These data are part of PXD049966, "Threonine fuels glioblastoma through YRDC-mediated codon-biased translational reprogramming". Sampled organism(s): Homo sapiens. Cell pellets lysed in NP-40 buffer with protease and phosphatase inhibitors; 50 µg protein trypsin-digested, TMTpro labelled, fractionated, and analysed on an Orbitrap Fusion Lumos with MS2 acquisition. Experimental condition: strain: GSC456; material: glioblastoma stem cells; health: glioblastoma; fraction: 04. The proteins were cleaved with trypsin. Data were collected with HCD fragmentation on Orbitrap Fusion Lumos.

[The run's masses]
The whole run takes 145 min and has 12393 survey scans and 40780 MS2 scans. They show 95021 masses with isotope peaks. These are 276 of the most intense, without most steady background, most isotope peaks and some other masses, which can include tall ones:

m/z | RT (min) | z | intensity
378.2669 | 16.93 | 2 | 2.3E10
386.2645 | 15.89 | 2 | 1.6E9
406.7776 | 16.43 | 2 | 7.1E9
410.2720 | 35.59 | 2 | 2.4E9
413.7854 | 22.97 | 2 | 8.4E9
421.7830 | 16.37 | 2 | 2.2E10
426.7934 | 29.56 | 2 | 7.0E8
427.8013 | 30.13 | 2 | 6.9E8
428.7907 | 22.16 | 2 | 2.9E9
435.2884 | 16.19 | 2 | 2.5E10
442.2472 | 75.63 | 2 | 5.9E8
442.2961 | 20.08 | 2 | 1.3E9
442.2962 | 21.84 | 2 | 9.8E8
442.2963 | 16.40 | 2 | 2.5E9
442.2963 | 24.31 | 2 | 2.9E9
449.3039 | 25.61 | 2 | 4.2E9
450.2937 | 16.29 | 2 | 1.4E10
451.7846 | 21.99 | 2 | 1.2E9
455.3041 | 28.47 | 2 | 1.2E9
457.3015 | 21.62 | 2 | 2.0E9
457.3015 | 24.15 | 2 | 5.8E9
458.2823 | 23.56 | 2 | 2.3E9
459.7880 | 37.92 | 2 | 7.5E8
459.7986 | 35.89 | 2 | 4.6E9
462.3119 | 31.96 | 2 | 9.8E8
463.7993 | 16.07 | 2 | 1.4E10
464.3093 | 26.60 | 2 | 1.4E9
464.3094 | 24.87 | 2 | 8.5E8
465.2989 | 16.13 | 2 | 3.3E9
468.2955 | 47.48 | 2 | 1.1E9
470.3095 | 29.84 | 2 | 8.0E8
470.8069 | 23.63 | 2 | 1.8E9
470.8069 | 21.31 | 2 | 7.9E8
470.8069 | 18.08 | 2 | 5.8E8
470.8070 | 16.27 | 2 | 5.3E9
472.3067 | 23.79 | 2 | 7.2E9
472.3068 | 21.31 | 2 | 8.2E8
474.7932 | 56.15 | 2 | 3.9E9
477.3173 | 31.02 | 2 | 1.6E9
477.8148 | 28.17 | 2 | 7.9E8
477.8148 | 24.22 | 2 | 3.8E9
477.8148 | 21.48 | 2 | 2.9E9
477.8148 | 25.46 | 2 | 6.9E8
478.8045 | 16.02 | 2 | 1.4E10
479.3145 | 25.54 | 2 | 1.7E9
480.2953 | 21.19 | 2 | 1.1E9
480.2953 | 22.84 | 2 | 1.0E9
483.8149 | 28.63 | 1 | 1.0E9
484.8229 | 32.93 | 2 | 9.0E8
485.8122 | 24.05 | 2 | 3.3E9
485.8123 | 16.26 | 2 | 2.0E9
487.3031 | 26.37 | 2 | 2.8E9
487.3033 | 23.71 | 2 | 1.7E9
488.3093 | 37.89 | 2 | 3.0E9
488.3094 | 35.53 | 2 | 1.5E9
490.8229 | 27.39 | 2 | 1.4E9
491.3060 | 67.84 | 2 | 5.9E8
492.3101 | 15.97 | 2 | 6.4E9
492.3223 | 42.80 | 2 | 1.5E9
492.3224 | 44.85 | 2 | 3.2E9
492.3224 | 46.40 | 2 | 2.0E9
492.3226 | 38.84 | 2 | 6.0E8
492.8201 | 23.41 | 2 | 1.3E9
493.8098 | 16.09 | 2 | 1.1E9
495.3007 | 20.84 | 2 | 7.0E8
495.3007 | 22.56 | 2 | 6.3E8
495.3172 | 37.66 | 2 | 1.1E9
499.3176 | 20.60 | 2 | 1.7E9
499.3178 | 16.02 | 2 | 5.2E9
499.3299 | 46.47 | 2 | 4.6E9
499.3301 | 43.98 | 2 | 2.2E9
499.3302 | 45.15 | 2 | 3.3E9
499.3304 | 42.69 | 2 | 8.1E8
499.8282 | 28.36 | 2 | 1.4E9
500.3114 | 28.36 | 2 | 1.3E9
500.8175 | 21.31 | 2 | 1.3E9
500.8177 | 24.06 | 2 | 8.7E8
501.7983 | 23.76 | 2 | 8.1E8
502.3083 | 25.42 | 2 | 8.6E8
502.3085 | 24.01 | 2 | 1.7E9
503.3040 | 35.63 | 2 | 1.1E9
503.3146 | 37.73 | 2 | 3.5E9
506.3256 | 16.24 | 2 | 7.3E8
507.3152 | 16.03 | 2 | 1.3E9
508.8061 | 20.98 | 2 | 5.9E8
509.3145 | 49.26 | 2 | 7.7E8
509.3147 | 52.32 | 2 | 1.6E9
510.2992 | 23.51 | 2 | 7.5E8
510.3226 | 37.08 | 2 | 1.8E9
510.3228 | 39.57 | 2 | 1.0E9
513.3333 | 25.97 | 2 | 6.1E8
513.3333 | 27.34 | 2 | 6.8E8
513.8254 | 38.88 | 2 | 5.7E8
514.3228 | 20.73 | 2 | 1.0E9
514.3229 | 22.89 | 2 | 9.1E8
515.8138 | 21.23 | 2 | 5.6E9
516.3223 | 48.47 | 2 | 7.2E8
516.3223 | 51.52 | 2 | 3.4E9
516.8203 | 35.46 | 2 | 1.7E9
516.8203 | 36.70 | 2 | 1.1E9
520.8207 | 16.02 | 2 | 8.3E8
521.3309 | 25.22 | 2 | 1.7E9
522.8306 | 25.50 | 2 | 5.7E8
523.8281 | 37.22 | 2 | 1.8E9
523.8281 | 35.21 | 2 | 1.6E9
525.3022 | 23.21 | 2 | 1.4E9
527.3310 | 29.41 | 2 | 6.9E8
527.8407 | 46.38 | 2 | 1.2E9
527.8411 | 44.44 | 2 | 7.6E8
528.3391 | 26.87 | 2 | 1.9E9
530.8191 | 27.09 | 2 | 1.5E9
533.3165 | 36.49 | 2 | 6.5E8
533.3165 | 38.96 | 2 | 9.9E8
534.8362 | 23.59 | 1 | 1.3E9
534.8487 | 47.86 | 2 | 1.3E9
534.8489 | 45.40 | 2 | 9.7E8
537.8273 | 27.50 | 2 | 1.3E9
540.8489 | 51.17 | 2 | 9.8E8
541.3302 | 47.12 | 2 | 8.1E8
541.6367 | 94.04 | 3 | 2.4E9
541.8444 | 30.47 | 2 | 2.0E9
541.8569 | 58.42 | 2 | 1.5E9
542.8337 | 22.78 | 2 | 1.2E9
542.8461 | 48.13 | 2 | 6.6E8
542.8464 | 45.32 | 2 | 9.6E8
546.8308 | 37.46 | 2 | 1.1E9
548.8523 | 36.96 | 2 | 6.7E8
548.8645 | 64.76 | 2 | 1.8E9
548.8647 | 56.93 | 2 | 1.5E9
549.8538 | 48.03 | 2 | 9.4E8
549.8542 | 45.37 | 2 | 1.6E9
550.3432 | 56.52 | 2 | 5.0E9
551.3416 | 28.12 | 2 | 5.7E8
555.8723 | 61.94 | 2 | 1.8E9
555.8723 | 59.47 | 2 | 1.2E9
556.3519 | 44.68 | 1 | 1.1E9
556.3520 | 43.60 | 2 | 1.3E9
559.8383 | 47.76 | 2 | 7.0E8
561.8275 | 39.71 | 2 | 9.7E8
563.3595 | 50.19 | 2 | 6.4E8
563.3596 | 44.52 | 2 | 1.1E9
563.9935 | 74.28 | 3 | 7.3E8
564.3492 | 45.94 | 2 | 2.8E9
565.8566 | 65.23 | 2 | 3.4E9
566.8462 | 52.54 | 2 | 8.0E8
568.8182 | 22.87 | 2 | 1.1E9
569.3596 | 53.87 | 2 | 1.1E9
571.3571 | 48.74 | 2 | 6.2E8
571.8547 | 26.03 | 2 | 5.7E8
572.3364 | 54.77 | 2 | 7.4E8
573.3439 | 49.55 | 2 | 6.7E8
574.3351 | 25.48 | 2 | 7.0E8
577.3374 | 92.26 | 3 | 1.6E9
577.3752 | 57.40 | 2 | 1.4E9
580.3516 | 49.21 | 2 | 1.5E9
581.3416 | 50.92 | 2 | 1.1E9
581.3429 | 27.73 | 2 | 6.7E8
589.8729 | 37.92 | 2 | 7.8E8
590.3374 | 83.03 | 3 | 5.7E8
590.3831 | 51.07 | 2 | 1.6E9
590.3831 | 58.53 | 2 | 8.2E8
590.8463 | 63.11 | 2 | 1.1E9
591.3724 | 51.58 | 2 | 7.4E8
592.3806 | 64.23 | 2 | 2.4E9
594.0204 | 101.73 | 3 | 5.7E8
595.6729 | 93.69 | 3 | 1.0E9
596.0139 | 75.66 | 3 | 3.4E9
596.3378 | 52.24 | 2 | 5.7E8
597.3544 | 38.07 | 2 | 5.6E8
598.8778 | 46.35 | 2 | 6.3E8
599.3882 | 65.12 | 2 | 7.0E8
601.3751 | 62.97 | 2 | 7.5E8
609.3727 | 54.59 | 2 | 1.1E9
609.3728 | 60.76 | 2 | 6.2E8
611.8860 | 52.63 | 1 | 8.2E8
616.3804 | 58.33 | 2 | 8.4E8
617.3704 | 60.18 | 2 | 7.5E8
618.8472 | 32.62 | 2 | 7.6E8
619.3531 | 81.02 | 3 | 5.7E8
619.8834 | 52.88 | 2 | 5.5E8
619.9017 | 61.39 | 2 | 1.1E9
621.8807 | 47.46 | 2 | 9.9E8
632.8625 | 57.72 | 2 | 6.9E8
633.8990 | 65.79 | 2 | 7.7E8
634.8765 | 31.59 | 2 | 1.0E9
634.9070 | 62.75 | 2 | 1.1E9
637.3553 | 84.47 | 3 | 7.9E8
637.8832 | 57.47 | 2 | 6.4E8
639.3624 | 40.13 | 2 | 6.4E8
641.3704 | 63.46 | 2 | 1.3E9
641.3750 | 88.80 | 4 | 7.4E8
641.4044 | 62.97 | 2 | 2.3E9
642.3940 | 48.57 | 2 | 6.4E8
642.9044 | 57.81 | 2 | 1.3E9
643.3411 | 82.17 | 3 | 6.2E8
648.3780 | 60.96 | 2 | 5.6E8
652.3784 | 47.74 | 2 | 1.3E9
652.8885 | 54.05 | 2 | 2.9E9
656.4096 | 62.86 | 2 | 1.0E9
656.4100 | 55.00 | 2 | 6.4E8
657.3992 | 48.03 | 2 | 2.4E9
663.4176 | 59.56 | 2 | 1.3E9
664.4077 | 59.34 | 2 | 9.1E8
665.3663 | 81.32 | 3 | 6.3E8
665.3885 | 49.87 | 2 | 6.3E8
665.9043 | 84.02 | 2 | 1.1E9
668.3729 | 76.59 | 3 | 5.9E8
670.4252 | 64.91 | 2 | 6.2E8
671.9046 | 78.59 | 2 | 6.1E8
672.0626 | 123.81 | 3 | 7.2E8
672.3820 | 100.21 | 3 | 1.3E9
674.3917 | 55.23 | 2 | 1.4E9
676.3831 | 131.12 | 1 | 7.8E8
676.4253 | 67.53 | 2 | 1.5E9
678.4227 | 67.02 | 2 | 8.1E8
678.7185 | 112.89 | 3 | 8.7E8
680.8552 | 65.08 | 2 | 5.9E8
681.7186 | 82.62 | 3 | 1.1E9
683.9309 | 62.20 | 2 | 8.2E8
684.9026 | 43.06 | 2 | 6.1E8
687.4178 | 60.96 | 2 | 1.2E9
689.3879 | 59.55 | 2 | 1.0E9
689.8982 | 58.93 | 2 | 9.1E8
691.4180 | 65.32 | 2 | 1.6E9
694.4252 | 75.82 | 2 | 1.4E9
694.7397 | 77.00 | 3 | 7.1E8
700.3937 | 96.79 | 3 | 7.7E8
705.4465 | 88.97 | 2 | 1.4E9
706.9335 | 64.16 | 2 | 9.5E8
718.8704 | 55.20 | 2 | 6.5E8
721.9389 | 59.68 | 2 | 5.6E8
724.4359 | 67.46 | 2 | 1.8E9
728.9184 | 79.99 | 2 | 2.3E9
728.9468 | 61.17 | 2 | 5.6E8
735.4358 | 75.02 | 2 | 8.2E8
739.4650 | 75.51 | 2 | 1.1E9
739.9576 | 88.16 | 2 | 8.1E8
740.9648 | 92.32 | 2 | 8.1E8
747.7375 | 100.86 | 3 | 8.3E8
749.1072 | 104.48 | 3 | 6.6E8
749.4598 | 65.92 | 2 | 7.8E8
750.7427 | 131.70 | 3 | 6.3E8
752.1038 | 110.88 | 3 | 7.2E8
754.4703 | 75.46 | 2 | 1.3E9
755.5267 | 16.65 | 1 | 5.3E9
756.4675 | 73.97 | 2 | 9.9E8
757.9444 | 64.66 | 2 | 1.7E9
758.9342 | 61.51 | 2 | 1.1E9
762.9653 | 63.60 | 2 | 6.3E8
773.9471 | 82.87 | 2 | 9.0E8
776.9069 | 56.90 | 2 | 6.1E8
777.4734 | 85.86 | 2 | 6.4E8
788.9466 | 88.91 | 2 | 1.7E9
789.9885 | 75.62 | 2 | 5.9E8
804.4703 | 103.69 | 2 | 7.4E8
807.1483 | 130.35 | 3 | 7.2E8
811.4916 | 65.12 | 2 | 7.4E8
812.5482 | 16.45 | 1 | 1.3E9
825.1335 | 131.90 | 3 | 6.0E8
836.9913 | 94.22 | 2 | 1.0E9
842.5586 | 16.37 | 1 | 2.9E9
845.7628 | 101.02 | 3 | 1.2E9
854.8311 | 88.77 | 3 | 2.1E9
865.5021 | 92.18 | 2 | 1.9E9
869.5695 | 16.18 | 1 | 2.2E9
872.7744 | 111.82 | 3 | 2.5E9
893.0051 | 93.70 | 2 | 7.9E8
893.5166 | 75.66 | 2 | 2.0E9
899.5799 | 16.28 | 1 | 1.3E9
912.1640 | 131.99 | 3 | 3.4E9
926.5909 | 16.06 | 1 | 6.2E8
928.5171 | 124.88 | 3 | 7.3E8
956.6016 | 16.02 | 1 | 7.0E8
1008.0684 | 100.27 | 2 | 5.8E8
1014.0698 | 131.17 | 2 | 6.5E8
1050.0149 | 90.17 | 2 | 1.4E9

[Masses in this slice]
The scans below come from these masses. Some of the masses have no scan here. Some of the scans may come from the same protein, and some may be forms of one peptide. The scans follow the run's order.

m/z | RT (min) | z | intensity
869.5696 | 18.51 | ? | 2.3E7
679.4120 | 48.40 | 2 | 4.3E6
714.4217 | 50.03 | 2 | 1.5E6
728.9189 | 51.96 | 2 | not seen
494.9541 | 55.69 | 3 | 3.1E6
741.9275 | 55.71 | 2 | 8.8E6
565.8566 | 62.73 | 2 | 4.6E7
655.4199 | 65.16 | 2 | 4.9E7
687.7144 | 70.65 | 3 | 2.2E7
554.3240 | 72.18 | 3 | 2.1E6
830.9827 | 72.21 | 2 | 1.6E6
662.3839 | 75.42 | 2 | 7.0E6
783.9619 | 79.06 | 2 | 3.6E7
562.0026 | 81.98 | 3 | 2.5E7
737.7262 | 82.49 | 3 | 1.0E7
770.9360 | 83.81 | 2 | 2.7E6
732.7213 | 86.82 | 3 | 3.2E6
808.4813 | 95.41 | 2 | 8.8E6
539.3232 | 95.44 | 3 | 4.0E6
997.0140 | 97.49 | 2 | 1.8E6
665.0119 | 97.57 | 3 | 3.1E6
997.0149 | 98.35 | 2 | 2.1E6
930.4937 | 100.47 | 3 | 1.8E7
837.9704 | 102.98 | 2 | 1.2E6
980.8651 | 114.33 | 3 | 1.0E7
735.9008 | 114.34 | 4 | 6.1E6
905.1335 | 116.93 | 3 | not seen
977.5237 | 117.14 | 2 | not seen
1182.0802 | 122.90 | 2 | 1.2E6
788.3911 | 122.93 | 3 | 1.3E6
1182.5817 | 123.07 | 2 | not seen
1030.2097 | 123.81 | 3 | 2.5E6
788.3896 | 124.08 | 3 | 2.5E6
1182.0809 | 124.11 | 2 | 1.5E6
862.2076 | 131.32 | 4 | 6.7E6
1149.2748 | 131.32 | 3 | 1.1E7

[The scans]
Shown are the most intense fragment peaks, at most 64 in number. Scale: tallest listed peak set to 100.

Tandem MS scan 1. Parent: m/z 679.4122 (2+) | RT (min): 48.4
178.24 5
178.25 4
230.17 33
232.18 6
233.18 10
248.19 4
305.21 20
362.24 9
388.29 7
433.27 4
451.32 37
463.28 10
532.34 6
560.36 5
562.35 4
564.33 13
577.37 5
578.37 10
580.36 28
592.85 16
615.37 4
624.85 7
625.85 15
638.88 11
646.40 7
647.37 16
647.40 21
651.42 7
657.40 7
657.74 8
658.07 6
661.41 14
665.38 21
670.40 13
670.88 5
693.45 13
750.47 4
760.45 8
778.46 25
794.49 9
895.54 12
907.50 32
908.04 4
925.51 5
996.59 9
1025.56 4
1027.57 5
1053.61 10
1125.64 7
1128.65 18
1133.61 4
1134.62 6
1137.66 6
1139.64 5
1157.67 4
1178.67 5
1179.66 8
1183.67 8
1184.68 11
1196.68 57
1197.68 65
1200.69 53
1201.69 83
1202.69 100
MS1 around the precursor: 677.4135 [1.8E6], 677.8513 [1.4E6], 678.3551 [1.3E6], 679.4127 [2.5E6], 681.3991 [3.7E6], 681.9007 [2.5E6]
Rank 1: (tmtpro)-GTTTIEK(tmtpro), 99%
From: Kelch-like protein 4 (KLHL4, Q9C0H6)
What each peak is: whole tag at 305.21, b1 at 362.24, y1 at 451.32, b2 at 463.28, y2-18 at 562.35, b3 at 564.33, y2 at 580.36, b4-18 at 647.37, b4 at 665.38, p-18^2+ at 670.40, y3 at 693.45, a5 at 750.47, b5-18 at 760.45, b5 at 778.46, y4 at 794.49, y5 at 895.54, b6 at 907.50, y6 at 996.59

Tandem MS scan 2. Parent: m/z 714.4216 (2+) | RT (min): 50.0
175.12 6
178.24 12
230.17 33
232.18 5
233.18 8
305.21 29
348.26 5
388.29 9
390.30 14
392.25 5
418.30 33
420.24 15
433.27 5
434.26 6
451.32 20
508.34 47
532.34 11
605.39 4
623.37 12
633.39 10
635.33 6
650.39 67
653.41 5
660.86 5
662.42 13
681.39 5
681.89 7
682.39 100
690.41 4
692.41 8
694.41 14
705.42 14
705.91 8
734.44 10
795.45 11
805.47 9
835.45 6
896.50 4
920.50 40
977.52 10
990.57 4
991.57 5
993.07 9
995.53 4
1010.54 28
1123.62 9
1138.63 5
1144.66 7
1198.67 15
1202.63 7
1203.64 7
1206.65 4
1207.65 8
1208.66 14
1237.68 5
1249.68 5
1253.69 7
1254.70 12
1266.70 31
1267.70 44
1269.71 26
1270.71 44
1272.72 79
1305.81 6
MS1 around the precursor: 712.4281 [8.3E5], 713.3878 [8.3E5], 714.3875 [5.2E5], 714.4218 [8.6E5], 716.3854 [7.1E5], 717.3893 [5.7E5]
Rank 1: (tmtpro)-INTTADGK(tmtpro), 99%
From: Tyrosine-protein kinase ABL2 (ABL2, P42684)
What each peak is: whole tag at 305.21, a1 at 390.30, b1 at 418.30, y1 at 451.32, y2 at 508.34, b2 at 532.34, a3 at 605.39, y3 at 623.37, b3 at 633.39, y4 at 694.41, p-18^2+ at 705.42, p-17^2+ at 705.91, b4 at 734.44, y5 at 795.45, b5 at 805.47, y6 at 896.50, b6 at 920.50, b7 at 977.52, y7 at 1010.54

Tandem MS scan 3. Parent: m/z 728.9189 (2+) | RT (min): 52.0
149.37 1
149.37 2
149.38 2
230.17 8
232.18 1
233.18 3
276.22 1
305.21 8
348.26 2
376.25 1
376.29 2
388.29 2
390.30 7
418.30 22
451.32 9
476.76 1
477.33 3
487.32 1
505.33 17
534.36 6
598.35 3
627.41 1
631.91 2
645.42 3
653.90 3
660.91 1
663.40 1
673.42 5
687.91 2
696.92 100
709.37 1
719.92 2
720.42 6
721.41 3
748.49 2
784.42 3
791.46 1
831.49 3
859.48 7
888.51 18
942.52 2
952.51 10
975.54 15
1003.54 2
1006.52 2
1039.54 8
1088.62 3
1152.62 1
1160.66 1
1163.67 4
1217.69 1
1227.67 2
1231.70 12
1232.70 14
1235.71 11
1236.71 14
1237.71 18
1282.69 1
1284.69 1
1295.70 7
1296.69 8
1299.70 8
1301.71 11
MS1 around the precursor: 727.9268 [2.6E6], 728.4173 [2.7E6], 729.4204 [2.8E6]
Rank 1: (tmtpro)-LSPAGEM(ox)K(tmtpro), 99%
From: Bcl-2-like protein 13 (BCL2L13, Q9BXK5)
What each peak is: whole tag at 305.21, a1 at 390.30, b1 at 418.30, y1 at 451.32, y6^2+ at 476.76, a2 at 477.33, b2-18 at 487.32, b2 at 505.33, y2-64 at 534.36, y2 at 598.35, a4 at 645.42, y3-64 at 663.40, b4 at 673.42, p-64^2+ at 696.92, p-18^2+ at 719.92, y4-64 at 720.42, y4 at 784.42, y5-64 at 791.46, a6 at 831.49, b6 at 859.48, y6-64 at 888.51, b7-64 at 942.52, y6 at 952.51, y7-64 at 975.54, b7 at 1006.52, y7 at 1039.54

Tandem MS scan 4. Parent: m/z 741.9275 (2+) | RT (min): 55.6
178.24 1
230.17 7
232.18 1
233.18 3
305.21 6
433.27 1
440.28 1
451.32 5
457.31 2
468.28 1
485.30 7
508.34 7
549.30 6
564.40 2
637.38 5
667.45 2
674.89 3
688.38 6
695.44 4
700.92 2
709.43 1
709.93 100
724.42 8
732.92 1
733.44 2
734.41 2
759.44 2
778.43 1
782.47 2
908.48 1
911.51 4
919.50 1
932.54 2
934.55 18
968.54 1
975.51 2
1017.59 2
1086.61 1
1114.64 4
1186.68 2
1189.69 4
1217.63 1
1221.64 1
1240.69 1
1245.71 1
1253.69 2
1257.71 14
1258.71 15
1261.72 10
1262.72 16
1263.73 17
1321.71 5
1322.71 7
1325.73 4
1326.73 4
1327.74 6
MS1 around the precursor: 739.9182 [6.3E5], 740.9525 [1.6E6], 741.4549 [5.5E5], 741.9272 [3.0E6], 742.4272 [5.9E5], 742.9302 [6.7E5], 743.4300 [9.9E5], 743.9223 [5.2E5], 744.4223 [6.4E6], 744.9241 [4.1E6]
Rank 1: (tmtpro)-PM(ox)PLSEGK(tmtpro), 98%
From: Bcl-2-like protein 13 (BCL2L13, Q9BXK5)
What each peak is: whole tag at 305.21, y1 at 451.32, b2-64 at 485.30, y2 at 508.34, b2 at 549.30, y3 at 637.38, b4-64 at 695.44, p-64^2+ at 709.93, y4 at 724.42, p-18^2+ at 732.92, b4 at 759.44, b5-64 at 782.47, b6-64 at 911.51, y6 at 934.55, b7-64 at 968.54, b6 at 975.51, y7-64 at 1017.59

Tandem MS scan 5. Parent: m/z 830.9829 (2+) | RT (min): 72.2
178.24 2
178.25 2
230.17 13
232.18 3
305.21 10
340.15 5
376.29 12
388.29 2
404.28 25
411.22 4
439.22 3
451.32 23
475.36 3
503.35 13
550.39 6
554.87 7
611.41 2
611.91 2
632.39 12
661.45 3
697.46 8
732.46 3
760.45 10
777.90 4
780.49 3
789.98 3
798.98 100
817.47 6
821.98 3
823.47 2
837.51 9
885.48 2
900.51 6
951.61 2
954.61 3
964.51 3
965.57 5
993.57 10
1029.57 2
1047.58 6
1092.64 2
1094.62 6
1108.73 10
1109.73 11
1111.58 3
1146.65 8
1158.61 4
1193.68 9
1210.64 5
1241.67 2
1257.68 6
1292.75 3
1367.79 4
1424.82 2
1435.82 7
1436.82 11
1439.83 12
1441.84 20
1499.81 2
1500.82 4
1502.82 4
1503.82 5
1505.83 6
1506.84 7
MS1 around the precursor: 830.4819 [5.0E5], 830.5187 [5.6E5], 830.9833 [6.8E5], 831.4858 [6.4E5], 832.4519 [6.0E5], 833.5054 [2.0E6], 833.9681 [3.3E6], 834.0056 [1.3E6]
Rank 1: (tmtpro)-VVEQGM(ox)FVK(tmtpro), 99%
From: Ubiquitin carboxyl-terminal hydrolase 15 (USP15, Q9Y4E8)
What each peak is: whole tag at 305.21, a1 at 376.29, b1 at 404.28, y1 at 451.32, a2 at 475.36, b2 at 503.35, y2 at 550.39, b3 at 632.39, y3 at 697.46, a4 at 732.46, b4 at 760.45, y4-64 at 780.49, p-64^2+ at 798.98, b5 at 817.47, p-18^2+ at 821.98, y5-64 at 837.51, b6-64 at 900.51, b6 at 964.51, y6-64 at 965.57, y6 at 1029.57, b7-64 at 1047.58, y7-64 at 1094.62, b7 at 1111.58, b8-64 at 1146.65, y7 at 1158.61, y8-64 at 1193.68, b8 at 1210.64, y8 at 1257.68

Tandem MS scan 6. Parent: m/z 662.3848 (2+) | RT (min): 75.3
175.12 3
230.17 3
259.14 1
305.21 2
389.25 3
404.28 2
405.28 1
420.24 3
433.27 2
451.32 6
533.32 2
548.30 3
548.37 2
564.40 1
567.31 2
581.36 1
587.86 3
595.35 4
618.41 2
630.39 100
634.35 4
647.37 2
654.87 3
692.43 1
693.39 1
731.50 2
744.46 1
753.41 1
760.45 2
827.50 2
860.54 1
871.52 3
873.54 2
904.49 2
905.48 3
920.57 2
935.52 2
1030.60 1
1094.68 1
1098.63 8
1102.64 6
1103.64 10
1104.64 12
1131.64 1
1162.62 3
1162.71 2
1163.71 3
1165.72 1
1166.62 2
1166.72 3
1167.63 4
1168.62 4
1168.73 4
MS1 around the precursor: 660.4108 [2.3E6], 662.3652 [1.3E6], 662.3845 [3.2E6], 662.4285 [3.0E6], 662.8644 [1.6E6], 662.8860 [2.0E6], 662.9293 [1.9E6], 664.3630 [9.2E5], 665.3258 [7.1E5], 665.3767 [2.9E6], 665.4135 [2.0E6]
Rank 1: (tmtpro)-QM(ox)LLELTR, 90%
From: Bcl-2-like protein 13 (BCL2L13, Q9BXK5)
What each peak is: y1 at 175.12, y2-17 at 259.14, whole tag at 305.21, y3 at 389.25, a1 at 405.28, b1 at 433.27, p-64^2+ at 630.39, b3 at 693.39, y6 at 744.46, y7-64 at 827.50, b5-64 at 871.52, b5 at 935.52, b6-18 at 1030.60, b7-18 at 1131.64

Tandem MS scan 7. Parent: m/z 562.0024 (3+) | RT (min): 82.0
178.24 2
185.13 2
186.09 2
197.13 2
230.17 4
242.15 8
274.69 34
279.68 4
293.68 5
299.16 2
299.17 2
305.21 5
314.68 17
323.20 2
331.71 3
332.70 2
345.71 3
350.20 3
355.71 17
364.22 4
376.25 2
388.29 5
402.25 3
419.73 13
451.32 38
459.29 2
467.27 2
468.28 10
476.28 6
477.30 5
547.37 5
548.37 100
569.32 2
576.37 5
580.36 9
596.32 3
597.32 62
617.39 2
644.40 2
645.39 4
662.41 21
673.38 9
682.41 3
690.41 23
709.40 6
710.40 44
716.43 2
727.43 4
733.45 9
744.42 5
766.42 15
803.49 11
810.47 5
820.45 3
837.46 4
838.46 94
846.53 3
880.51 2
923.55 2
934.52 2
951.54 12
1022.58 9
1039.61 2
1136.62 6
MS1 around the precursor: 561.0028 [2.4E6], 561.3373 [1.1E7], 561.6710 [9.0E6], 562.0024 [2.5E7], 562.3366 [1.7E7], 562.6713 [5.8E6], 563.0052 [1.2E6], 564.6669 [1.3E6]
Rank 1: (tmtpro)-YELQLANPK(tmtpro), 99%
From: Pre-mRNA-processing-splicing factor 8 (PRPF8, Q6P2Q9)
What each peak is: internal-LA at 185.13, internal-AN at 186.09, internal-LQ at 242.15, y2^2+ at 274.69, internal-LAN at 299.17, whole tag at 305.21, y3-17^2+ at 323.20, y3^2+ at 331.71, y1 at 451.32, b1 at 468.28, y2 at 548.37, a2 at 569.32, b2 at 597.32, y3-18 at 644.40, y3-17 at 645.39, y3 at 662.41, a3 at 682.41, b3 at 710.40, y4-17 at 716.43, y4 at 733.45, a4 at 810.47, b4-18 at 820.45, b4 at 838.46, y5 at 846.53, a5 at 923.55, b5-17 at 934.52, b5 at 951.54, b6 at 1022.58, b7 at 1136.62

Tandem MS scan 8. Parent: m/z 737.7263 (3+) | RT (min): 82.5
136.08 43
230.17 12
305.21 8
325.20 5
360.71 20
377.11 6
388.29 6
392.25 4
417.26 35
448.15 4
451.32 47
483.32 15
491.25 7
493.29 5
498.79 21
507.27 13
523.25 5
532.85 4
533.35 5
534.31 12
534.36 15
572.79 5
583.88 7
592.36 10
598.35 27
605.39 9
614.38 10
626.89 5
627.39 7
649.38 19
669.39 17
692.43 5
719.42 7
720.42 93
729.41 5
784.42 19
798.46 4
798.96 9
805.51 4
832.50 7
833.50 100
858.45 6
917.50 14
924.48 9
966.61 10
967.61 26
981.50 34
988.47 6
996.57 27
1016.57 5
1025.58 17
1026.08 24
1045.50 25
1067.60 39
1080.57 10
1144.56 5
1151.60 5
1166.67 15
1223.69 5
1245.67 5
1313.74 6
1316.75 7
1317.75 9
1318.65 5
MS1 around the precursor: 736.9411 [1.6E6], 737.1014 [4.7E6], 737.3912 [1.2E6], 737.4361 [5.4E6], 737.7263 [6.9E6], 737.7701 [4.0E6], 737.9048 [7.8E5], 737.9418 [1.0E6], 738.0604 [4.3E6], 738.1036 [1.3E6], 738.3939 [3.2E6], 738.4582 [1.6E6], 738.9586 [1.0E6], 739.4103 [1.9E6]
Rank 1: (tmtpro)-STVGALYAVGGM(ox)DAM(ox)K(tmtpro), 99%
From: Kelch-like protein 4 (KLHL4, Q9C0H6)
What each peak is: immonium Y at 136.08, whole tag at 305.21, internal-GGM(ox)D at 377.11, b1 at 392.25, y1 at 451.32, y7-64^2+ at 491.25, b2 at 493.29, y7^2+ at 523.25, y2-64 at 534.36, y8^2+ at 572.79, b3 at 592.36, y2 at 598.35, y3-64 at 605.39, b4 at 649.38, y3 at 669.39, a5 at 692.43, b5 at 720.42, y4 at 784.42, a6 at 805.51, b6 at 833.50, y6-64 at 924.48, y7-64 at 981.50, y6 at 988.47, b7 at 996.57, y7 at 1045.50, b8 at 1067.60, y8-64 at 1080.57, y8 at 1144.56, y9-64 at 1151.60, b9 at 1166.67, b10 at 1223.69

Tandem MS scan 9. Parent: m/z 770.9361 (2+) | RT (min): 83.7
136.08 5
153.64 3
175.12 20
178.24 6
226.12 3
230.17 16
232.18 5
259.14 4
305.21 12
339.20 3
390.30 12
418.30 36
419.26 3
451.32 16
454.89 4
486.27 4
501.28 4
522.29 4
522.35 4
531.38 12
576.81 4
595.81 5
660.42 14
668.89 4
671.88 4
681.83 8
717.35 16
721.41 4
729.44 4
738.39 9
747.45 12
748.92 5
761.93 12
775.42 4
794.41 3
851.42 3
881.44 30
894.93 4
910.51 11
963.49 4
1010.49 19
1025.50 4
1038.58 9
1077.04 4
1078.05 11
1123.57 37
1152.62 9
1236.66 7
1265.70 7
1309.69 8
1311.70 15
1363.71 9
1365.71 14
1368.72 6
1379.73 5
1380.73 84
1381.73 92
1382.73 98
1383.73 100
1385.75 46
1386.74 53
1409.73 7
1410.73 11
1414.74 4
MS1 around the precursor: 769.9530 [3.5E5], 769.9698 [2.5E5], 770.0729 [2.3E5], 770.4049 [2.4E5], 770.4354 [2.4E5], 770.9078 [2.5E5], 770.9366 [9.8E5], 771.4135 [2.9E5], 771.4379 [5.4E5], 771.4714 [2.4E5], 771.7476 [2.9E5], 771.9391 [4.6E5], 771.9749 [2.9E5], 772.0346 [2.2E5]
Rank 1: (tmtpro)-LIESYQNLTR, 99%
From: Abl interactor 1 (ABI1, Q8IZP0)
What each peak is: immonium Y at 136.08, y1 at 175.12, y2-17 at 259.14, whole tag at 305.21, a1 at 390.30, b1 at 418.30, y4-17 at 486.27, b2 at 531.38, b3 at 660.42, b4-18 at 729.44, b4 at 747.45, p-18^2+ at 761.93, y6 at 794.41, y7 at 881.44, b5 at 910.51, y8 at 1010.49, b6 at 1038.58, y9 at 1123.57, b7 at 1152.62, b8 at 1265.70

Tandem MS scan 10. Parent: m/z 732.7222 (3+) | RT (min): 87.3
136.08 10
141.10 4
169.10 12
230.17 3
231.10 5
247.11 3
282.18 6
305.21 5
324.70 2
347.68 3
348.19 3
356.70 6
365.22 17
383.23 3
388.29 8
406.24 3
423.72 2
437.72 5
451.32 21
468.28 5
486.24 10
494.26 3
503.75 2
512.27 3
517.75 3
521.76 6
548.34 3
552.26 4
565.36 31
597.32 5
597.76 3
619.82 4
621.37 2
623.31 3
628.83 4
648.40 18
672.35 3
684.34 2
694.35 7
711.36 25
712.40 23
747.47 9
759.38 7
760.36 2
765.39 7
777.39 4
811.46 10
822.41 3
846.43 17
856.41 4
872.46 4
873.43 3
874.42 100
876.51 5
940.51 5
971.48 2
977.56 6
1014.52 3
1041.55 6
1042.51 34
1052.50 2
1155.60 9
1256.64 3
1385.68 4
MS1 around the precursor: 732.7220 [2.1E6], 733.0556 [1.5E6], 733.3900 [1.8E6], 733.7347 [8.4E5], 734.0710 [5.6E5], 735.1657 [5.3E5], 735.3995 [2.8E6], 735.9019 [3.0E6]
Rank 1: (tmtpro)-YEGGYPALTEVM(ox)NK(tmtpro), 99%
From: Protein NipSnap homolog 2 (NIPSNAP2, O75323)
What each peak is: immonium Y at 136.08, internal-PA-28 at 141.10, internal-PA at 169.10, internal-TE at 231.10, internal-VM(ox) at 247.11, internal-PAL at 282.18, whole tag at 305.21, y3-64^2+ at 324.70, y3-17^2+ at 348.19, y3^2+ at 356.70, internal-PALT at 383.23, y4^2+ at 406.24, y1 at 451.32, b1 at 468.28, y6-18^2+ at 512.27, y2-17 at 548.34, y2 at 565.36, b2 at 597.32, y3-64 at 648.40, b4 at 711.36, y3 at 712.40, y4-64 at 747.47, y4 at 811.46, a5 at 846.43, b5-18 at 856.41, b5 at 874.42, y5-64 at 876.51, y5 at 940.51, b6 at 971.48, y6-64 at 977.56, a7 at 1014.52, y6 at 1041.55, b7 at 1042.51, b8 at 1155.60, b9 at 1256.64, b10 at 1385.68

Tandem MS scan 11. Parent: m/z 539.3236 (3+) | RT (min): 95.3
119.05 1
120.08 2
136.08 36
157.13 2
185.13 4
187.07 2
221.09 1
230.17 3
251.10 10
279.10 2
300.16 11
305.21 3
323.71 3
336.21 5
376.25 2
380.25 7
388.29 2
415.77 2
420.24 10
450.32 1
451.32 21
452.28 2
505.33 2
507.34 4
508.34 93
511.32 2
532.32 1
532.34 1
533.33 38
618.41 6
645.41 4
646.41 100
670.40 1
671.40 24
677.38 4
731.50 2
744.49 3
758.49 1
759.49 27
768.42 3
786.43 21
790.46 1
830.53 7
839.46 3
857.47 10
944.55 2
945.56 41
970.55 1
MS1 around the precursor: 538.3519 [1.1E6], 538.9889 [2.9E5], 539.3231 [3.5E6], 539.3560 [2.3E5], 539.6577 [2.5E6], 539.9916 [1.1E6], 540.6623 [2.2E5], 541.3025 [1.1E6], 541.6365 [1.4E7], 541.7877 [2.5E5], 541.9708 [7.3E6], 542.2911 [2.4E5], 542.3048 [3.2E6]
Rank 1: (tmtpro)-DLILADYGK(tmtpro), 99%
From: Pre-mRNA-processing-splicing factor 8 (PRPF8, Q6P2Q9)
What each peak is: immonium Y at 136.08, internal-LA-28 at 157.13, internal-LA at 185.13, internal-AD at 187.07, internal-YG at 221.09, internal-DY-28 at 251.10, internal-DY at 279.10, internal-LAD at 300.16, whole tag at 305.21, y3^2+ at 336.21, b1 at 420.24, y1 at 451.32, a2 at 505.33, y2 at 508.34, b2 at 533.33, a3 at 618.41, b3 at 646.41, y3 at 671.40, a4 at 731.50, b4 at 759.49, y4-18 at 768.42, y4 at 786.43, b5 at 830.53, y5-18 at 839.46, y5 at 857.47, b6 at 945.56, y6 at 970.55

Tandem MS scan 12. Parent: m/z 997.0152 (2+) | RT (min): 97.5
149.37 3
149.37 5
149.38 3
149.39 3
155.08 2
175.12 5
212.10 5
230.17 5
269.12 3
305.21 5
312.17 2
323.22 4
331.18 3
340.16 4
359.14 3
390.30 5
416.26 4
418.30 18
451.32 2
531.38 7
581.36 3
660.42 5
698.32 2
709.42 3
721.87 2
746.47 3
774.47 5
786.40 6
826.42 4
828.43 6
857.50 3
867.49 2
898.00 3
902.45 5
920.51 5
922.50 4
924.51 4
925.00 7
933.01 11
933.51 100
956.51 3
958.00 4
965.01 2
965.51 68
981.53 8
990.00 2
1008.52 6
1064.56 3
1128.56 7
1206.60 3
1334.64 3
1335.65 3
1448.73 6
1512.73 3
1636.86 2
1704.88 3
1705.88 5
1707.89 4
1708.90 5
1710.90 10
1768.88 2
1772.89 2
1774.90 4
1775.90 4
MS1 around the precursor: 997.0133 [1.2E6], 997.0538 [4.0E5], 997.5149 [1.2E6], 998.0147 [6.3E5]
Rank 1: (tmtpro)-LLENM(ox)PM(ox)PWEQIR, 90%
From: Pre-mRNA-processing-splicing factor 8 (PRPF8, Q6P2Q9)
What each peak is: y1 at 175.12, whole tag at 305.21, a1 at 390.30, y3 at 416.26, b1 at 418.30, b2 at 531.38, b3 at 660.42, a4 at 746.47, b4 at 774.47, y6 at 828.43, b5-64 at 857.50, p-64^2+ at 965.01, y8-64 at 1008.52, b9 at 1448.73

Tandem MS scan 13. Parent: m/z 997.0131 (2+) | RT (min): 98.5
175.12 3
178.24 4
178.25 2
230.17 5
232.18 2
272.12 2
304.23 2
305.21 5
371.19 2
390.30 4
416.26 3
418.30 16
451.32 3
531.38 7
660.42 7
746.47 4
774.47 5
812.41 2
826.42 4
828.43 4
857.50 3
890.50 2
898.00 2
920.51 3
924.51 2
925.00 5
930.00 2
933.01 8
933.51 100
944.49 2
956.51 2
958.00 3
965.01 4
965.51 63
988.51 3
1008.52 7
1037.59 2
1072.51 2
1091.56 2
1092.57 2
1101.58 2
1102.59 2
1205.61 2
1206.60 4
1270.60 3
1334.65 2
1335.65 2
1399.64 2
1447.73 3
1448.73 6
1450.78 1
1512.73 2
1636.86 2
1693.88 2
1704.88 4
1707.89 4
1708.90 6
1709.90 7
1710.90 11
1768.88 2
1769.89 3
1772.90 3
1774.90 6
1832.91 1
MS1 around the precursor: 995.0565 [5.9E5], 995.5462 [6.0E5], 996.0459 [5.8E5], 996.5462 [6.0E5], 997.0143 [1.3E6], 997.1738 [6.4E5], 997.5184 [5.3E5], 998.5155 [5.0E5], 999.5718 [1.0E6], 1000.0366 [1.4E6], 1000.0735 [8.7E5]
The same precursor as scan 12. Recurring here: that scan's b1, b2, b3, b4, b9, y1, y3 and y6.
Rank 1: (tmtpro)-LLENM(ox)PM(ox)PWEQIR, 99%
From: Pre-mRNA-processing-splicing factor 8 (PRPF8, Q6P2Q9)
What each peak is: y1 at 175.12, whole tag at 305.21, a1 at 390.30, y3 at 416.26, b1 at 418.30, b2 at 531.38, b3 at 660.42, a4 at 746.47, b4 at 774.47, y6 at 828.43, b5-64 at 857.50, p-64^2+ at 965.01, y8-64 at 1008.52, y8 at 1072.51, b7-64 at 1101.58, b7-64 13C at 1102.59, b9 at 1448.73

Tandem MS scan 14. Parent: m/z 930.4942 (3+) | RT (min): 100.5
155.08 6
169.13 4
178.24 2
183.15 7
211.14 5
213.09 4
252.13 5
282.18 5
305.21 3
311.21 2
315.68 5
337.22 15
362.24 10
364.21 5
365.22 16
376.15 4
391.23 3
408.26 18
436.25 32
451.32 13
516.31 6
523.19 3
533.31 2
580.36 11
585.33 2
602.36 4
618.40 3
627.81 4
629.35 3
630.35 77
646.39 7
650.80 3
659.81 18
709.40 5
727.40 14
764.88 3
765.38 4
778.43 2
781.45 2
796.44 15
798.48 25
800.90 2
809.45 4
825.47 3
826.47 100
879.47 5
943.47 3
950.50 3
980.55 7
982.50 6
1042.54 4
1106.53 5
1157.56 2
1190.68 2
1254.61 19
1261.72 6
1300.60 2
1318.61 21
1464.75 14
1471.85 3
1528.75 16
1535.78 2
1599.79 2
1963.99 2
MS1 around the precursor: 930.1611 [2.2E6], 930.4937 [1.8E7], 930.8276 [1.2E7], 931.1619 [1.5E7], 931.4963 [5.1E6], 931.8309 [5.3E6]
Rank 1: (tmtpro)-GPGNPVPGPLAPLPDYM(ox)SEEK(tmtpro), 99%
From: Pre-mRNA-processing-splicing factor 8 (PRPF8, Q6P2Q9)
What each peak is: internal-PG at 155.08, internal-PL-28 at 183.15, internal-PL at 211.14, internal-PD at 213.09, internal-PGP at 252.13, internal-PLA at 282.18, whole tag at 305.21, b1 at 362.24, internal-PGPL at 365.22, internal-PDY at 376.15, internal-PGPLA at 436.25, y1 at 451.32, b3 at 516.31, internal-PDYM(ox) at 523.19, internal-PGPLAP at 533.31, y2 at 580.36, a4 at 602.36, y8-64^2+ at 627.81, b4 at 630.35, y8-18^2+ at 650.80, y8^2+ at 659.81, y3 at 709.40, b5 at 727.40, y10^2+ at 764.88, y10^2+ 13C at 765.38, y4-18 at 778.43, y4 at 796.44, a6 at 798.48, b6-17 at 809.45, b6 at 826.47, y5-64 at 879.47, y5 at 943.47, y15-64^2+ at 950.50, b8 at 980.55, y15^2+ at 982.50, y6-64 at 1042.54, y6 at 1106.53, y7-64 at 1157.56, b10 at 1190.68, y8-64 at 1254.61, b11 at 1261.72, y8-18 at 1300.60, y8 at 1318.61, y10-64 at 1464.75, b13 at 1471.85, y10 at 1528.75, y11-64 at 1535.78, y11 at 1599.79, y15 at 1963.99

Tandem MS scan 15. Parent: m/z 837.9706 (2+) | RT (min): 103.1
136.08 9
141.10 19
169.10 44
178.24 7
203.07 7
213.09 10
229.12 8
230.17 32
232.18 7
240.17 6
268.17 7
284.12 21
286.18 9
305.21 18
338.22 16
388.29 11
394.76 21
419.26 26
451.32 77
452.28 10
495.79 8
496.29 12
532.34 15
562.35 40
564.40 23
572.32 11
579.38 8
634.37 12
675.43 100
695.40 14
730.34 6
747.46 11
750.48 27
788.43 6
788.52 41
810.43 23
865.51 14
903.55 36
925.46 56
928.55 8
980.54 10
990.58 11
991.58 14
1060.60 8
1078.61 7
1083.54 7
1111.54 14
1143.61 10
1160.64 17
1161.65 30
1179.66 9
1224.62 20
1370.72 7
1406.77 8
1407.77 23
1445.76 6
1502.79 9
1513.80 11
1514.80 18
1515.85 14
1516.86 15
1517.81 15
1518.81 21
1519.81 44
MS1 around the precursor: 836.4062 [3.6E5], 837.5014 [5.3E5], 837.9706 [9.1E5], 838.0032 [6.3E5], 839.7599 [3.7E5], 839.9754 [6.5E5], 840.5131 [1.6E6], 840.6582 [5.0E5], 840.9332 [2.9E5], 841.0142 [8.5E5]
Rank 1: (tmtpro)-NLYDDWLK(tmtpro), 99%
From: Pre-mRNA-processing-splicing factor 8 (PRPF8, Q6P2Q9)
What each peak is: immonium Y at 136.08, whole tag at 305.21, b1 at 419.26, y1 at 451.32, b2 at 532.34, y2 at 564.40, b3 at 695.40, y3 at 750.48, b4 at 810.43, y4 at 865.51, b5 at 925.46, y5 at 980.54, a6 at 1083.54, b6 at 1111.54, b7 at 1224.62

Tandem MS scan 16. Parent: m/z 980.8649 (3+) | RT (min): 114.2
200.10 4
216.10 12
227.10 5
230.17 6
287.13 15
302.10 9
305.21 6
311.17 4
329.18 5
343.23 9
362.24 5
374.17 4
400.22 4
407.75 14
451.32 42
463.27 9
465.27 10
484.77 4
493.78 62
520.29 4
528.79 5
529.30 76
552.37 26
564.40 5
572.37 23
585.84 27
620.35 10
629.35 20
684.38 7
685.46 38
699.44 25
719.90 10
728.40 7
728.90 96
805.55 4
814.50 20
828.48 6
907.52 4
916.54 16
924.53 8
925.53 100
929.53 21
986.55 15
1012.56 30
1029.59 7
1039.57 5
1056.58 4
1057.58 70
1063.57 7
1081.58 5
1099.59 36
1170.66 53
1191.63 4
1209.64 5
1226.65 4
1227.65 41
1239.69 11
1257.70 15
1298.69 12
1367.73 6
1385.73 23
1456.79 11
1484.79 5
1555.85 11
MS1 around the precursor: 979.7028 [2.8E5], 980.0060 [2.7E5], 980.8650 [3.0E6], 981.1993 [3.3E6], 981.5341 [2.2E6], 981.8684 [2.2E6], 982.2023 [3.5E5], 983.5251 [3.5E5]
Rank 1: (tmtpro)-GPLLEDGALSQAVSAGASSPEFTK(tmtpro), 99%
From: Protein FAM98A (FAM98A, Q8NCA5)
What each peak is: internal-QA at 200.10, internal-SQ at 216.10, internal-PE at 227.10, internal-SQA at 287.13, internal-EDG at 302.10, whole tag at 305.21, internal-LSQ-18 at 311.17, internal-LSQ at 329.18, b1 at 362.24, internal-PEF at 374.17, internal-ALSQ at 400.22, y1 at 451.32, y5^2+ at 463.27, y2 at 552.37, b3 at 572.37, b4 at 685.46, y3 at 699.44, b5 at 814.50, y4 at 828.48, y5-18 at 907.52, y5 at 925.53, b6 at 929.53, b7 at 986.55, y6 at 1012.56, a8 at 1029.59, b8-18 at 1039.57, b8 at 1057.58, y7-18 at 1081.58, y7 at 1099.59, b9 at 1170.66, y9-18 at 1209.64, y9 at 1227.65, b10-18 at 1239.69, b10 at 1257.70, y10 at 1298.69, y11 at 1385.73, b12 at 1456.79, y12 at 1484.79, b13 at 1555.85

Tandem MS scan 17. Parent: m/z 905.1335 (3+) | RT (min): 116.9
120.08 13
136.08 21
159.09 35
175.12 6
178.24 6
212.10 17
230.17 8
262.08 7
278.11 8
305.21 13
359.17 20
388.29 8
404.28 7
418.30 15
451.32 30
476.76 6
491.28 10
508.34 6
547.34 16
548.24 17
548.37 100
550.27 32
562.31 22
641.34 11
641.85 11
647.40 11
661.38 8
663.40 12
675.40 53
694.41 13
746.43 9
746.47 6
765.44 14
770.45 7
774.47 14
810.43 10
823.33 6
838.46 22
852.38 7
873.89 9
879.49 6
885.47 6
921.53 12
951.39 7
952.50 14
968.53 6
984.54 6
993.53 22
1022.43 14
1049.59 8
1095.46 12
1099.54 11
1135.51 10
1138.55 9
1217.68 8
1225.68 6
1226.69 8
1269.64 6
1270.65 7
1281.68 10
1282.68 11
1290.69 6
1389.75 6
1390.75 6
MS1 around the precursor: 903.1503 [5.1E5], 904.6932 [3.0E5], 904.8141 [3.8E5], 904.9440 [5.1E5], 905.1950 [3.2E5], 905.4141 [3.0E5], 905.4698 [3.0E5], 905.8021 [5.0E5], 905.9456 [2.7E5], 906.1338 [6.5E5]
Rank 1: (tmtpro)-ADAIYNM(ox)IGYPNFIM(ox)DPK(tmtpro), 99%
From: Endothelin-converting enzyme 1 (ECE1, P42892)
What each peak is: immonium F at 120.08, immonium Y at 136.08, internal-PN at 212.10, internal-NM(ox) at 262.08, internal-YN at 278.11, whole tag at 305.21, internal-PNF at 359.17, y1 at 451.32, b2 at 491.28, y2 at 548.37, b3 at 562.31, y8^2+ at 641.34, y8^2+ 13C at 641.85, a4 at 647.40, y3 at 663.40, b4 at 675.40, y4-64 at 746.43, y4 at 810.43, b5 at 838.46, b6 at 952.50, b7 at 1099.54, y8-64 at 1217.68, b9 at 1269.64, b9 13C at 1270.65, y8 at 1281.68, y8 13C at 1282.68

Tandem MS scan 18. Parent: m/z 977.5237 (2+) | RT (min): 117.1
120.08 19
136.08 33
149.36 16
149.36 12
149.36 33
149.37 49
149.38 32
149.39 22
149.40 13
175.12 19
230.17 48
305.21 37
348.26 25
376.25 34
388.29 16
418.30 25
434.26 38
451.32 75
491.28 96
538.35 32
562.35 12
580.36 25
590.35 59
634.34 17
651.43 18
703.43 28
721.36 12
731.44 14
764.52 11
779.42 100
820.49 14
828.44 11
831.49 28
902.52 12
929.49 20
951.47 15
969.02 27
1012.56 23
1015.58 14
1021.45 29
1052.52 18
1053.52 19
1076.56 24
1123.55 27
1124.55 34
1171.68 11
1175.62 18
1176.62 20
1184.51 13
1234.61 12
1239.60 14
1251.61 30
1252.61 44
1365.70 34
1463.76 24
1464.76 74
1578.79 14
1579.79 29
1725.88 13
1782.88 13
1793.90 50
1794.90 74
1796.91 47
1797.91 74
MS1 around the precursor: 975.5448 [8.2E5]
Rank 1: (tmtpro)-ADVIQATGDAIC(cam)IFR, 99%
From: FACT complex subunit SSRP1 (SSRP1, Q08945)
What each peak is: immonium F at 120.08, y1 at 175.12, whole tag at 305.21, a1 at 348.26, b1 at 376.25, b2 at 491.28, a3 at 562.35, b3 at 590.35, b4 at 703.43, y6 at 779.42, b5 at 831.49, b6 at 902.52, y8 at 951.47, y9 at 1052.52, y9 13C at 1053.52, y10 at 1123.55, y10 13C at 1124.55, b9 at 1175.62, b9 13C at 1176.62, y11 at 1251.61, y11 13C at 1252.61, y13 at 1463.76, y14 at 1578.79

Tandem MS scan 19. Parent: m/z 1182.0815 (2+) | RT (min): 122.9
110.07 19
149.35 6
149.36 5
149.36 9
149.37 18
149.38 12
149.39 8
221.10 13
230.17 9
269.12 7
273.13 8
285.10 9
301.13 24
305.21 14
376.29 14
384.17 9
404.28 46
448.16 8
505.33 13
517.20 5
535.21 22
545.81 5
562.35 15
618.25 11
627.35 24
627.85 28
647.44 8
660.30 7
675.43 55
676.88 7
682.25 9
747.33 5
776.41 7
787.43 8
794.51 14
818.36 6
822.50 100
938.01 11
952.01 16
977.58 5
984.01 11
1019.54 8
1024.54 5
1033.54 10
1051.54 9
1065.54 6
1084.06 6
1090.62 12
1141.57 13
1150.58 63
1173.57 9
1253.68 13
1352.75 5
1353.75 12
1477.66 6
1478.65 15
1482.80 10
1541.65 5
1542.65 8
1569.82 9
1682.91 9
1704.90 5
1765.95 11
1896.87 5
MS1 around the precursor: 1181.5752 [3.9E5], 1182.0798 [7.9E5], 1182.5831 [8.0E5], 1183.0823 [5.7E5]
Rank 1: (tmtpro)-VTGLFPGNYVESIM(ox)HYTD, 99%
From: Abl interactor 1 (ABI1, Q8IZP0)
What each peak is: immonium H at 110.07, internal-PGN at 269.12, whole tag at 305.21, a1 at 376.29, b1 at 404.28, internal-M(ox)HY at 448.16, b2 at 505.33, y4-18 at 517.20, y4 at 535.21, b3 at 562.35, y5-64 at 618.25, a4 at 647.44, internal-PGNYVE at 660.30, b4 at 675.43, y5 at 682.25, a5 at 794.51, y7-64 at 818.36, b5 at 822.50, b8 at 1090.62, p-17^2+ at 1173.57, b9 at 1253.68, b10 at 1352.75, y13-64 at 1477.66, y13 at 1541.65, y13 13C at 1542.65

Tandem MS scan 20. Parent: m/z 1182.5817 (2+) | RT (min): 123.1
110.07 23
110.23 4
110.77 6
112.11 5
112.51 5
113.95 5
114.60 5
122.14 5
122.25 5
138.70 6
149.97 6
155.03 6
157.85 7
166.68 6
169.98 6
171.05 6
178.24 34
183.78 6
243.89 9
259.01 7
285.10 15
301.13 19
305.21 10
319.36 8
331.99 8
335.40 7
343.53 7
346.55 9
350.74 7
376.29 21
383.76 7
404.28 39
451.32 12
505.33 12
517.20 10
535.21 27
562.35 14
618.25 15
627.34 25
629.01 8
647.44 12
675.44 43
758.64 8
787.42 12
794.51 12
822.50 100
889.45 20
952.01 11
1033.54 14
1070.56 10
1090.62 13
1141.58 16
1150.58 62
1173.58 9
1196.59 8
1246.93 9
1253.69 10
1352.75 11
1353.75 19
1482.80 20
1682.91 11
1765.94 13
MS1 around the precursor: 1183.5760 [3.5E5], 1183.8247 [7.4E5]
Rank 1: (tmtpro)-VTGLFPGNYVESIM(ox)HYTD isolated at M+1, 99%
From: Abl interactor 1 (ABI1, Q8IZP0)
What each peak is: immonium H at 110.07, whole tag at 305.21, a1 at 376.29, b1 at 404.28, b2 at 505.33, y4-18 at 517.20, y4 at 535.21, b3 at 562.35, y5-64 at 618.25, a4 at 647.44, b4 at 675.44, a5 at 794.51, b5 at 822.50, b8 at 1090.62, b9 at 1253.69, b10 at 1352.75, b10 13C at 1353.75

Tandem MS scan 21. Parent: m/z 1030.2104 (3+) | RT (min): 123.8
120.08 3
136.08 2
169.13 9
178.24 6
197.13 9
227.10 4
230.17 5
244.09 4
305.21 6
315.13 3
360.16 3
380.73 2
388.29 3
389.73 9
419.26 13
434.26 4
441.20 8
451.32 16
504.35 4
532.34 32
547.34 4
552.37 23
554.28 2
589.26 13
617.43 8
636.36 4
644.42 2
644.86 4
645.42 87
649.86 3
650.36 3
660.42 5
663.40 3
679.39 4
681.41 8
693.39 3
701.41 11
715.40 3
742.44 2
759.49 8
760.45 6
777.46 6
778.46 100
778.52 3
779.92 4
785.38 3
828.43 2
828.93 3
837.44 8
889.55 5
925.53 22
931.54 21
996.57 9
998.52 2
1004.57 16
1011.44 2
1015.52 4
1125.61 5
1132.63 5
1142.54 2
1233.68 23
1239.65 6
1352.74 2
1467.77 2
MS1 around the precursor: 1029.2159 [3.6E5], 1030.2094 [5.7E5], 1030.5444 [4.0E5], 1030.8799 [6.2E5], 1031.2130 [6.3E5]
Rank 1: (tmtpro)-NGGARLGMAGVPEDGEQPGWPSPAK(tmtpro) isolated at M+2, 35%
From: Tyrosine-protein kinase ABL2 (ABL2, P42684), if the peptide is right
What each peak is: b5^2+ at 380.73, b1 at 419.26, y1 at 451.32, y9^2+ at 636.36, b11^2+ at 644.86, b12^2+ at 693.39, b5-18 at 742.44, b5 at 760.45, b9 at 1132.63, b20^2+ at 1142.54

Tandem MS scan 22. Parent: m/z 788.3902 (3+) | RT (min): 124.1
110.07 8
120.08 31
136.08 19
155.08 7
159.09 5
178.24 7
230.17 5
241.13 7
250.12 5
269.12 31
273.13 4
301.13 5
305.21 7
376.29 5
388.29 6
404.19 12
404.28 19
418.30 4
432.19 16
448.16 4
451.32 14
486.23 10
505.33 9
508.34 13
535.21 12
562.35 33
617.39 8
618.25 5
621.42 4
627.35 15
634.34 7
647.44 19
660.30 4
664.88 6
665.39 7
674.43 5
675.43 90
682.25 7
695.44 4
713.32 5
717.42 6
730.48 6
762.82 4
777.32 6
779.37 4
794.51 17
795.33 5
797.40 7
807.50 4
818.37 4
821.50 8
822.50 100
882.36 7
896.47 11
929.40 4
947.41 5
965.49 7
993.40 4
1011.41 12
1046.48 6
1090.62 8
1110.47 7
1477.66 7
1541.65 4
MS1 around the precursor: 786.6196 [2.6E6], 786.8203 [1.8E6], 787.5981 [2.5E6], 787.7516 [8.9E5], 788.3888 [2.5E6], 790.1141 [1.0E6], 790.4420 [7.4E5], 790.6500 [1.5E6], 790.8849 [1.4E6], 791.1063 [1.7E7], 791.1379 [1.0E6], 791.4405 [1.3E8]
Same neutral mass as scan 19, at another charge. Recurring here: that scan's b2, b3, b4, b5, b8, y4, y5 and y13.
Rank 1: (tmtpro)-VTGLFPGNYVESIM(ox)HYTD, 99%
From: Abl interactor 1 (ABI1, Q8IZP0)
What each peak is: immonium H at 110.07, immonium F at 120.08, immonium Y at 136.08, internal-PG at 155.08, internal-PGN at 269.12, internal-HY-28 at 273.13, internal-HY at 301.13, whole tag at 305.21, a1 at 376.29, b1 at 404.28, internal-PGNY at 432.19, internal-M(ox)HY at 448.16, b2 at 505.33, y4 at 535.21, b3 at 562.35, y5-64 at 618.25, a4 at 647.44, internal-PGNYVE at 660.30, b4 at 675.43, y5 at 682.25, y13-17^2+ at 762.82, y6-18 at 777.32, a5 at 794.51, y6 at 795.33, y7-64 at 818.37, b5 at 822.50, y7 at 882.36, y8-64 at 947.41, y8-18 at 993.40, y8 at 1011.41, y9-64 at 1046.48, b8 at 1090.62, y9 at 1110.47, y13-64 at 1477.66, y13 at 1541.65

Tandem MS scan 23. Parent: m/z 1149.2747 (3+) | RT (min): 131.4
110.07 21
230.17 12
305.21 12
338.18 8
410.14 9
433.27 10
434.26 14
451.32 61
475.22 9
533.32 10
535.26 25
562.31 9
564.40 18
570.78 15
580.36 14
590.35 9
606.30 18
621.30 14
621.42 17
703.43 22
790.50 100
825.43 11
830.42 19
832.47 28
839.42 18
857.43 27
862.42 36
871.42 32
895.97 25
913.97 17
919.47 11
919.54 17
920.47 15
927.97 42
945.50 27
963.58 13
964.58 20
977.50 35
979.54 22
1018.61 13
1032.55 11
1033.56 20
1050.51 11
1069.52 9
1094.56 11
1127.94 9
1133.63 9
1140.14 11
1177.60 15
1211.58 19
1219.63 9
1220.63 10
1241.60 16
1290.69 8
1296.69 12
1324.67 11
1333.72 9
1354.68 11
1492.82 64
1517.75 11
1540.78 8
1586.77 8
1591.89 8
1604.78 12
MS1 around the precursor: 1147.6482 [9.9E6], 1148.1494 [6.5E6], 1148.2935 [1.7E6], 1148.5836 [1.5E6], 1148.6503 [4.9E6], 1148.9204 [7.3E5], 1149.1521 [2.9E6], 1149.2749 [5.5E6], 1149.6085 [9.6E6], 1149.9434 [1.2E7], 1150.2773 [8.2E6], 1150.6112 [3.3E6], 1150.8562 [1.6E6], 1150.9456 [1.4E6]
Rank 1: (tmtpro)-EVGIEFM(ox)DLYSHLVPVYDVEPLEK(tmtpro), 99%
From: Pre-mRNA-processing-splicing factor 8 (PRPF8, Q6P2Q9)
What each peak is: immonium H at 110.07, whole tag at 305.21, internal-SHL at 338.18, internal-FM(ox)D at 410.14, b1 at 434.26, y1 at 451.32, internal-PVYD at 475.22, b2 at 533.32, y2 at 580.36, b3 at 590.35, b4 at 703.43, y4 at 790.50, b5 at 832.47, b12-18^2+ at 862.42, b12^2+ at 871.42, y5 at 919.54, b13^2+ at 927.97, b14^2+ at 977.50, b6 at 979.54, y6 at 1018.61, p-64^3+ at 1127.94, y7 at 1133.63, b8-64 at 1177.60, b8 at 1241.60, b9-64 at 1290.69, y8 at 1296.69, b9 at 1354.68, y10 at 1492.82, b10 at 1517.75, b11-64 at 1540.78, b11-18 at 1586.77, y11 at 1591.89, b11 at 1604.78

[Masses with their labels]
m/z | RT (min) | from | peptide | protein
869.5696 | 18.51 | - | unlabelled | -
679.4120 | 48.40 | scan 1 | (tmtpro)-GTTTIEK(tmtpro) | KLHL4
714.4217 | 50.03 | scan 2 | (tmtpro)-INTTADGK(tmtpro) | ABL2
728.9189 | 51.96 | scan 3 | (tmtpro)-LSPAGEM(ox)K(tmtpro) | BCL2L13
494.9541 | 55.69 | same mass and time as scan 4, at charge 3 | (tmtpro)-PM(ox)PLSEGK(tmtpro) | BCL2L13
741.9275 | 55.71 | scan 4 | (tmtpro)-PM(ox)PLSEGK(tmtpro) | BCL2L13
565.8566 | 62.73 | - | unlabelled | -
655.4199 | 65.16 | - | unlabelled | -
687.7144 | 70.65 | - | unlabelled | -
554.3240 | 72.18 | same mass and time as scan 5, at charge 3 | (tmtpro)-VVEQGM(ox)FVK(tmtpro) | USP15
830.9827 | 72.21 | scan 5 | (tmtpro)-VVEQGM(ox)FVK(tmtpro) | USP15
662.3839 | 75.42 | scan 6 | (tmtpro)-QM(ox)LLELTR | BCL2L13
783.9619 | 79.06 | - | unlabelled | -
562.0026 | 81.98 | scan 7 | (tmtpro)-YELQLANPK(tmtpro) | PRPF8
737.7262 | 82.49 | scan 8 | (tmtpro)-STVGALYAVGGM(ox)DAM(ox)K(tmtpro) | KLHL4
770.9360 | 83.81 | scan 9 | (tmtpro)-LIESYQNLTR | ABI1
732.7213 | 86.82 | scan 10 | (tmtpro)-YEGGYPALTEVM(ox)NK(tmtpro) | NIPSNAP2
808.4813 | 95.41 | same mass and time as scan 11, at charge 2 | (tmtpro)-DLILADYGK(tmtpro) | PRPF8
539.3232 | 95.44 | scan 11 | (tmtpro)-DLILADYGK(tmtpro) | PRPF8
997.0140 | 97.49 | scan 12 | (tmtpro)-LLENM(ox)PM(ox)PWEQIR | PRPF8
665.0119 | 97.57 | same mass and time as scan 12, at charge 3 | (tmtpro)-LLENM(ox)PM(ox)PWEQIR | PRPF8
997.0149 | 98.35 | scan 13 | (tmtpro)-LLENM(ox)PM(ox)PWEQIR | PRPF8
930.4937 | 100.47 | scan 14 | (tmtpro)-GPGNPVPGPLAPLPDYM(ox)SEEK(tmtpro) | PRPF8
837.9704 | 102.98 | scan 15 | (tmtpro)-NLYDDWLK(tmtpro) | PRPF8
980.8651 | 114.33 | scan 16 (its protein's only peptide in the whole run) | (tmtpro)-GPLLEDGALSQAVSAGASSPEFTK(tmtpro) | FAM98A (rests on one peptide)
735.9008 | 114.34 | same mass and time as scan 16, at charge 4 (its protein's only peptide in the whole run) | (tmtpro)-GPLLEDGALSQAVSAGASSPEFTK(tmtpro) | FAM98A (rests on one peptide)
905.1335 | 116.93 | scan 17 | (tmtpro)-ADAIYNM(ox)IGYPNFIM(ox)DPK(tmtpro) | ECE1
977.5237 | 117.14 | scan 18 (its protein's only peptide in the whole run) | (tmtpro)-ADVIQATGDAIC(cam)IFR | SSRP1 (rests on one peptide)
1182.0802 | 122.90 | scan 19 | (tmtpro)-VTGLFPGNYVESIM(ox)HYTD | ABI1
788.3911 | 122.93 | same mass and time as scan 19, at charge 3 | (tmtpro)-VTGLFPGNYVESIM(ox)HYTD | ABI1
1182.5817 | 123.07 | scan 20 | (tmtpro)-VTGLFPGNYVESIM(ox)HYTD isolated at M+1 | ABI1
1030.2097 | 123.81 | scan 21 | (tmtpro)-NGGARLGMAGVPEDGEQPGWPSPAK(tmtpro) isolated at M+2 (only a guess) | ABL2, if the peptide is right
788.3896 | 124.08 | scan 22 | (tmtpro)-VTGLFPGNYVESIM(ox)HYTD | ABI1
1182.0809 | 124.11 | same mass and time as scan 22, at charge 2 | (tmtpro)-VTGLFPGNYVESIM(ox)HYTD | ABI1
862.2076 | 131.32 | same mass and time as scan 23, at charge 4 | (tmtpro)-EVGIEFM(ox)DLYSHLVPVYDVEPLEK(tmtpro) | PRPF8
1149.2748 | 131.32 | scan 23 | (tmtpro)-EVGIEFM(ox)DLYSHLVPVYDVEPLEK(tmtpro) | PRPF8

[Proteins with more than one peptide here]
- Scans 1 and 8: 2 peptides of Kelch-like protein 4 (KLHL4, Q9C0H6). These scans cover residues 426-448 of its 718 residues.
- Scans 3, 4 and 6: 3 peptides of Bcl-2-like protein 13 (BCL2L13, Q9BXK5). These scans cover residues 162-169 and 443-458 of its 485 residues.
- Scans 7, 11, 12, 13, 14, 15 and 23: 6 peptides of Pre-mRNA-processing-splicing factor 8 (PRPF8, Q6P2Q9). These scans cover residues 9-29, 102-114, 893-916, 1918-1925, 1985-1993 and 2294-2302 of its 2335 residues.
- Scans 9, 19, 20 and 22: 2 peptides of Abl interactor 1 (ABI1, Q8IZP0). These scans cover residues 19-28 and 491-508 of its 508 residues.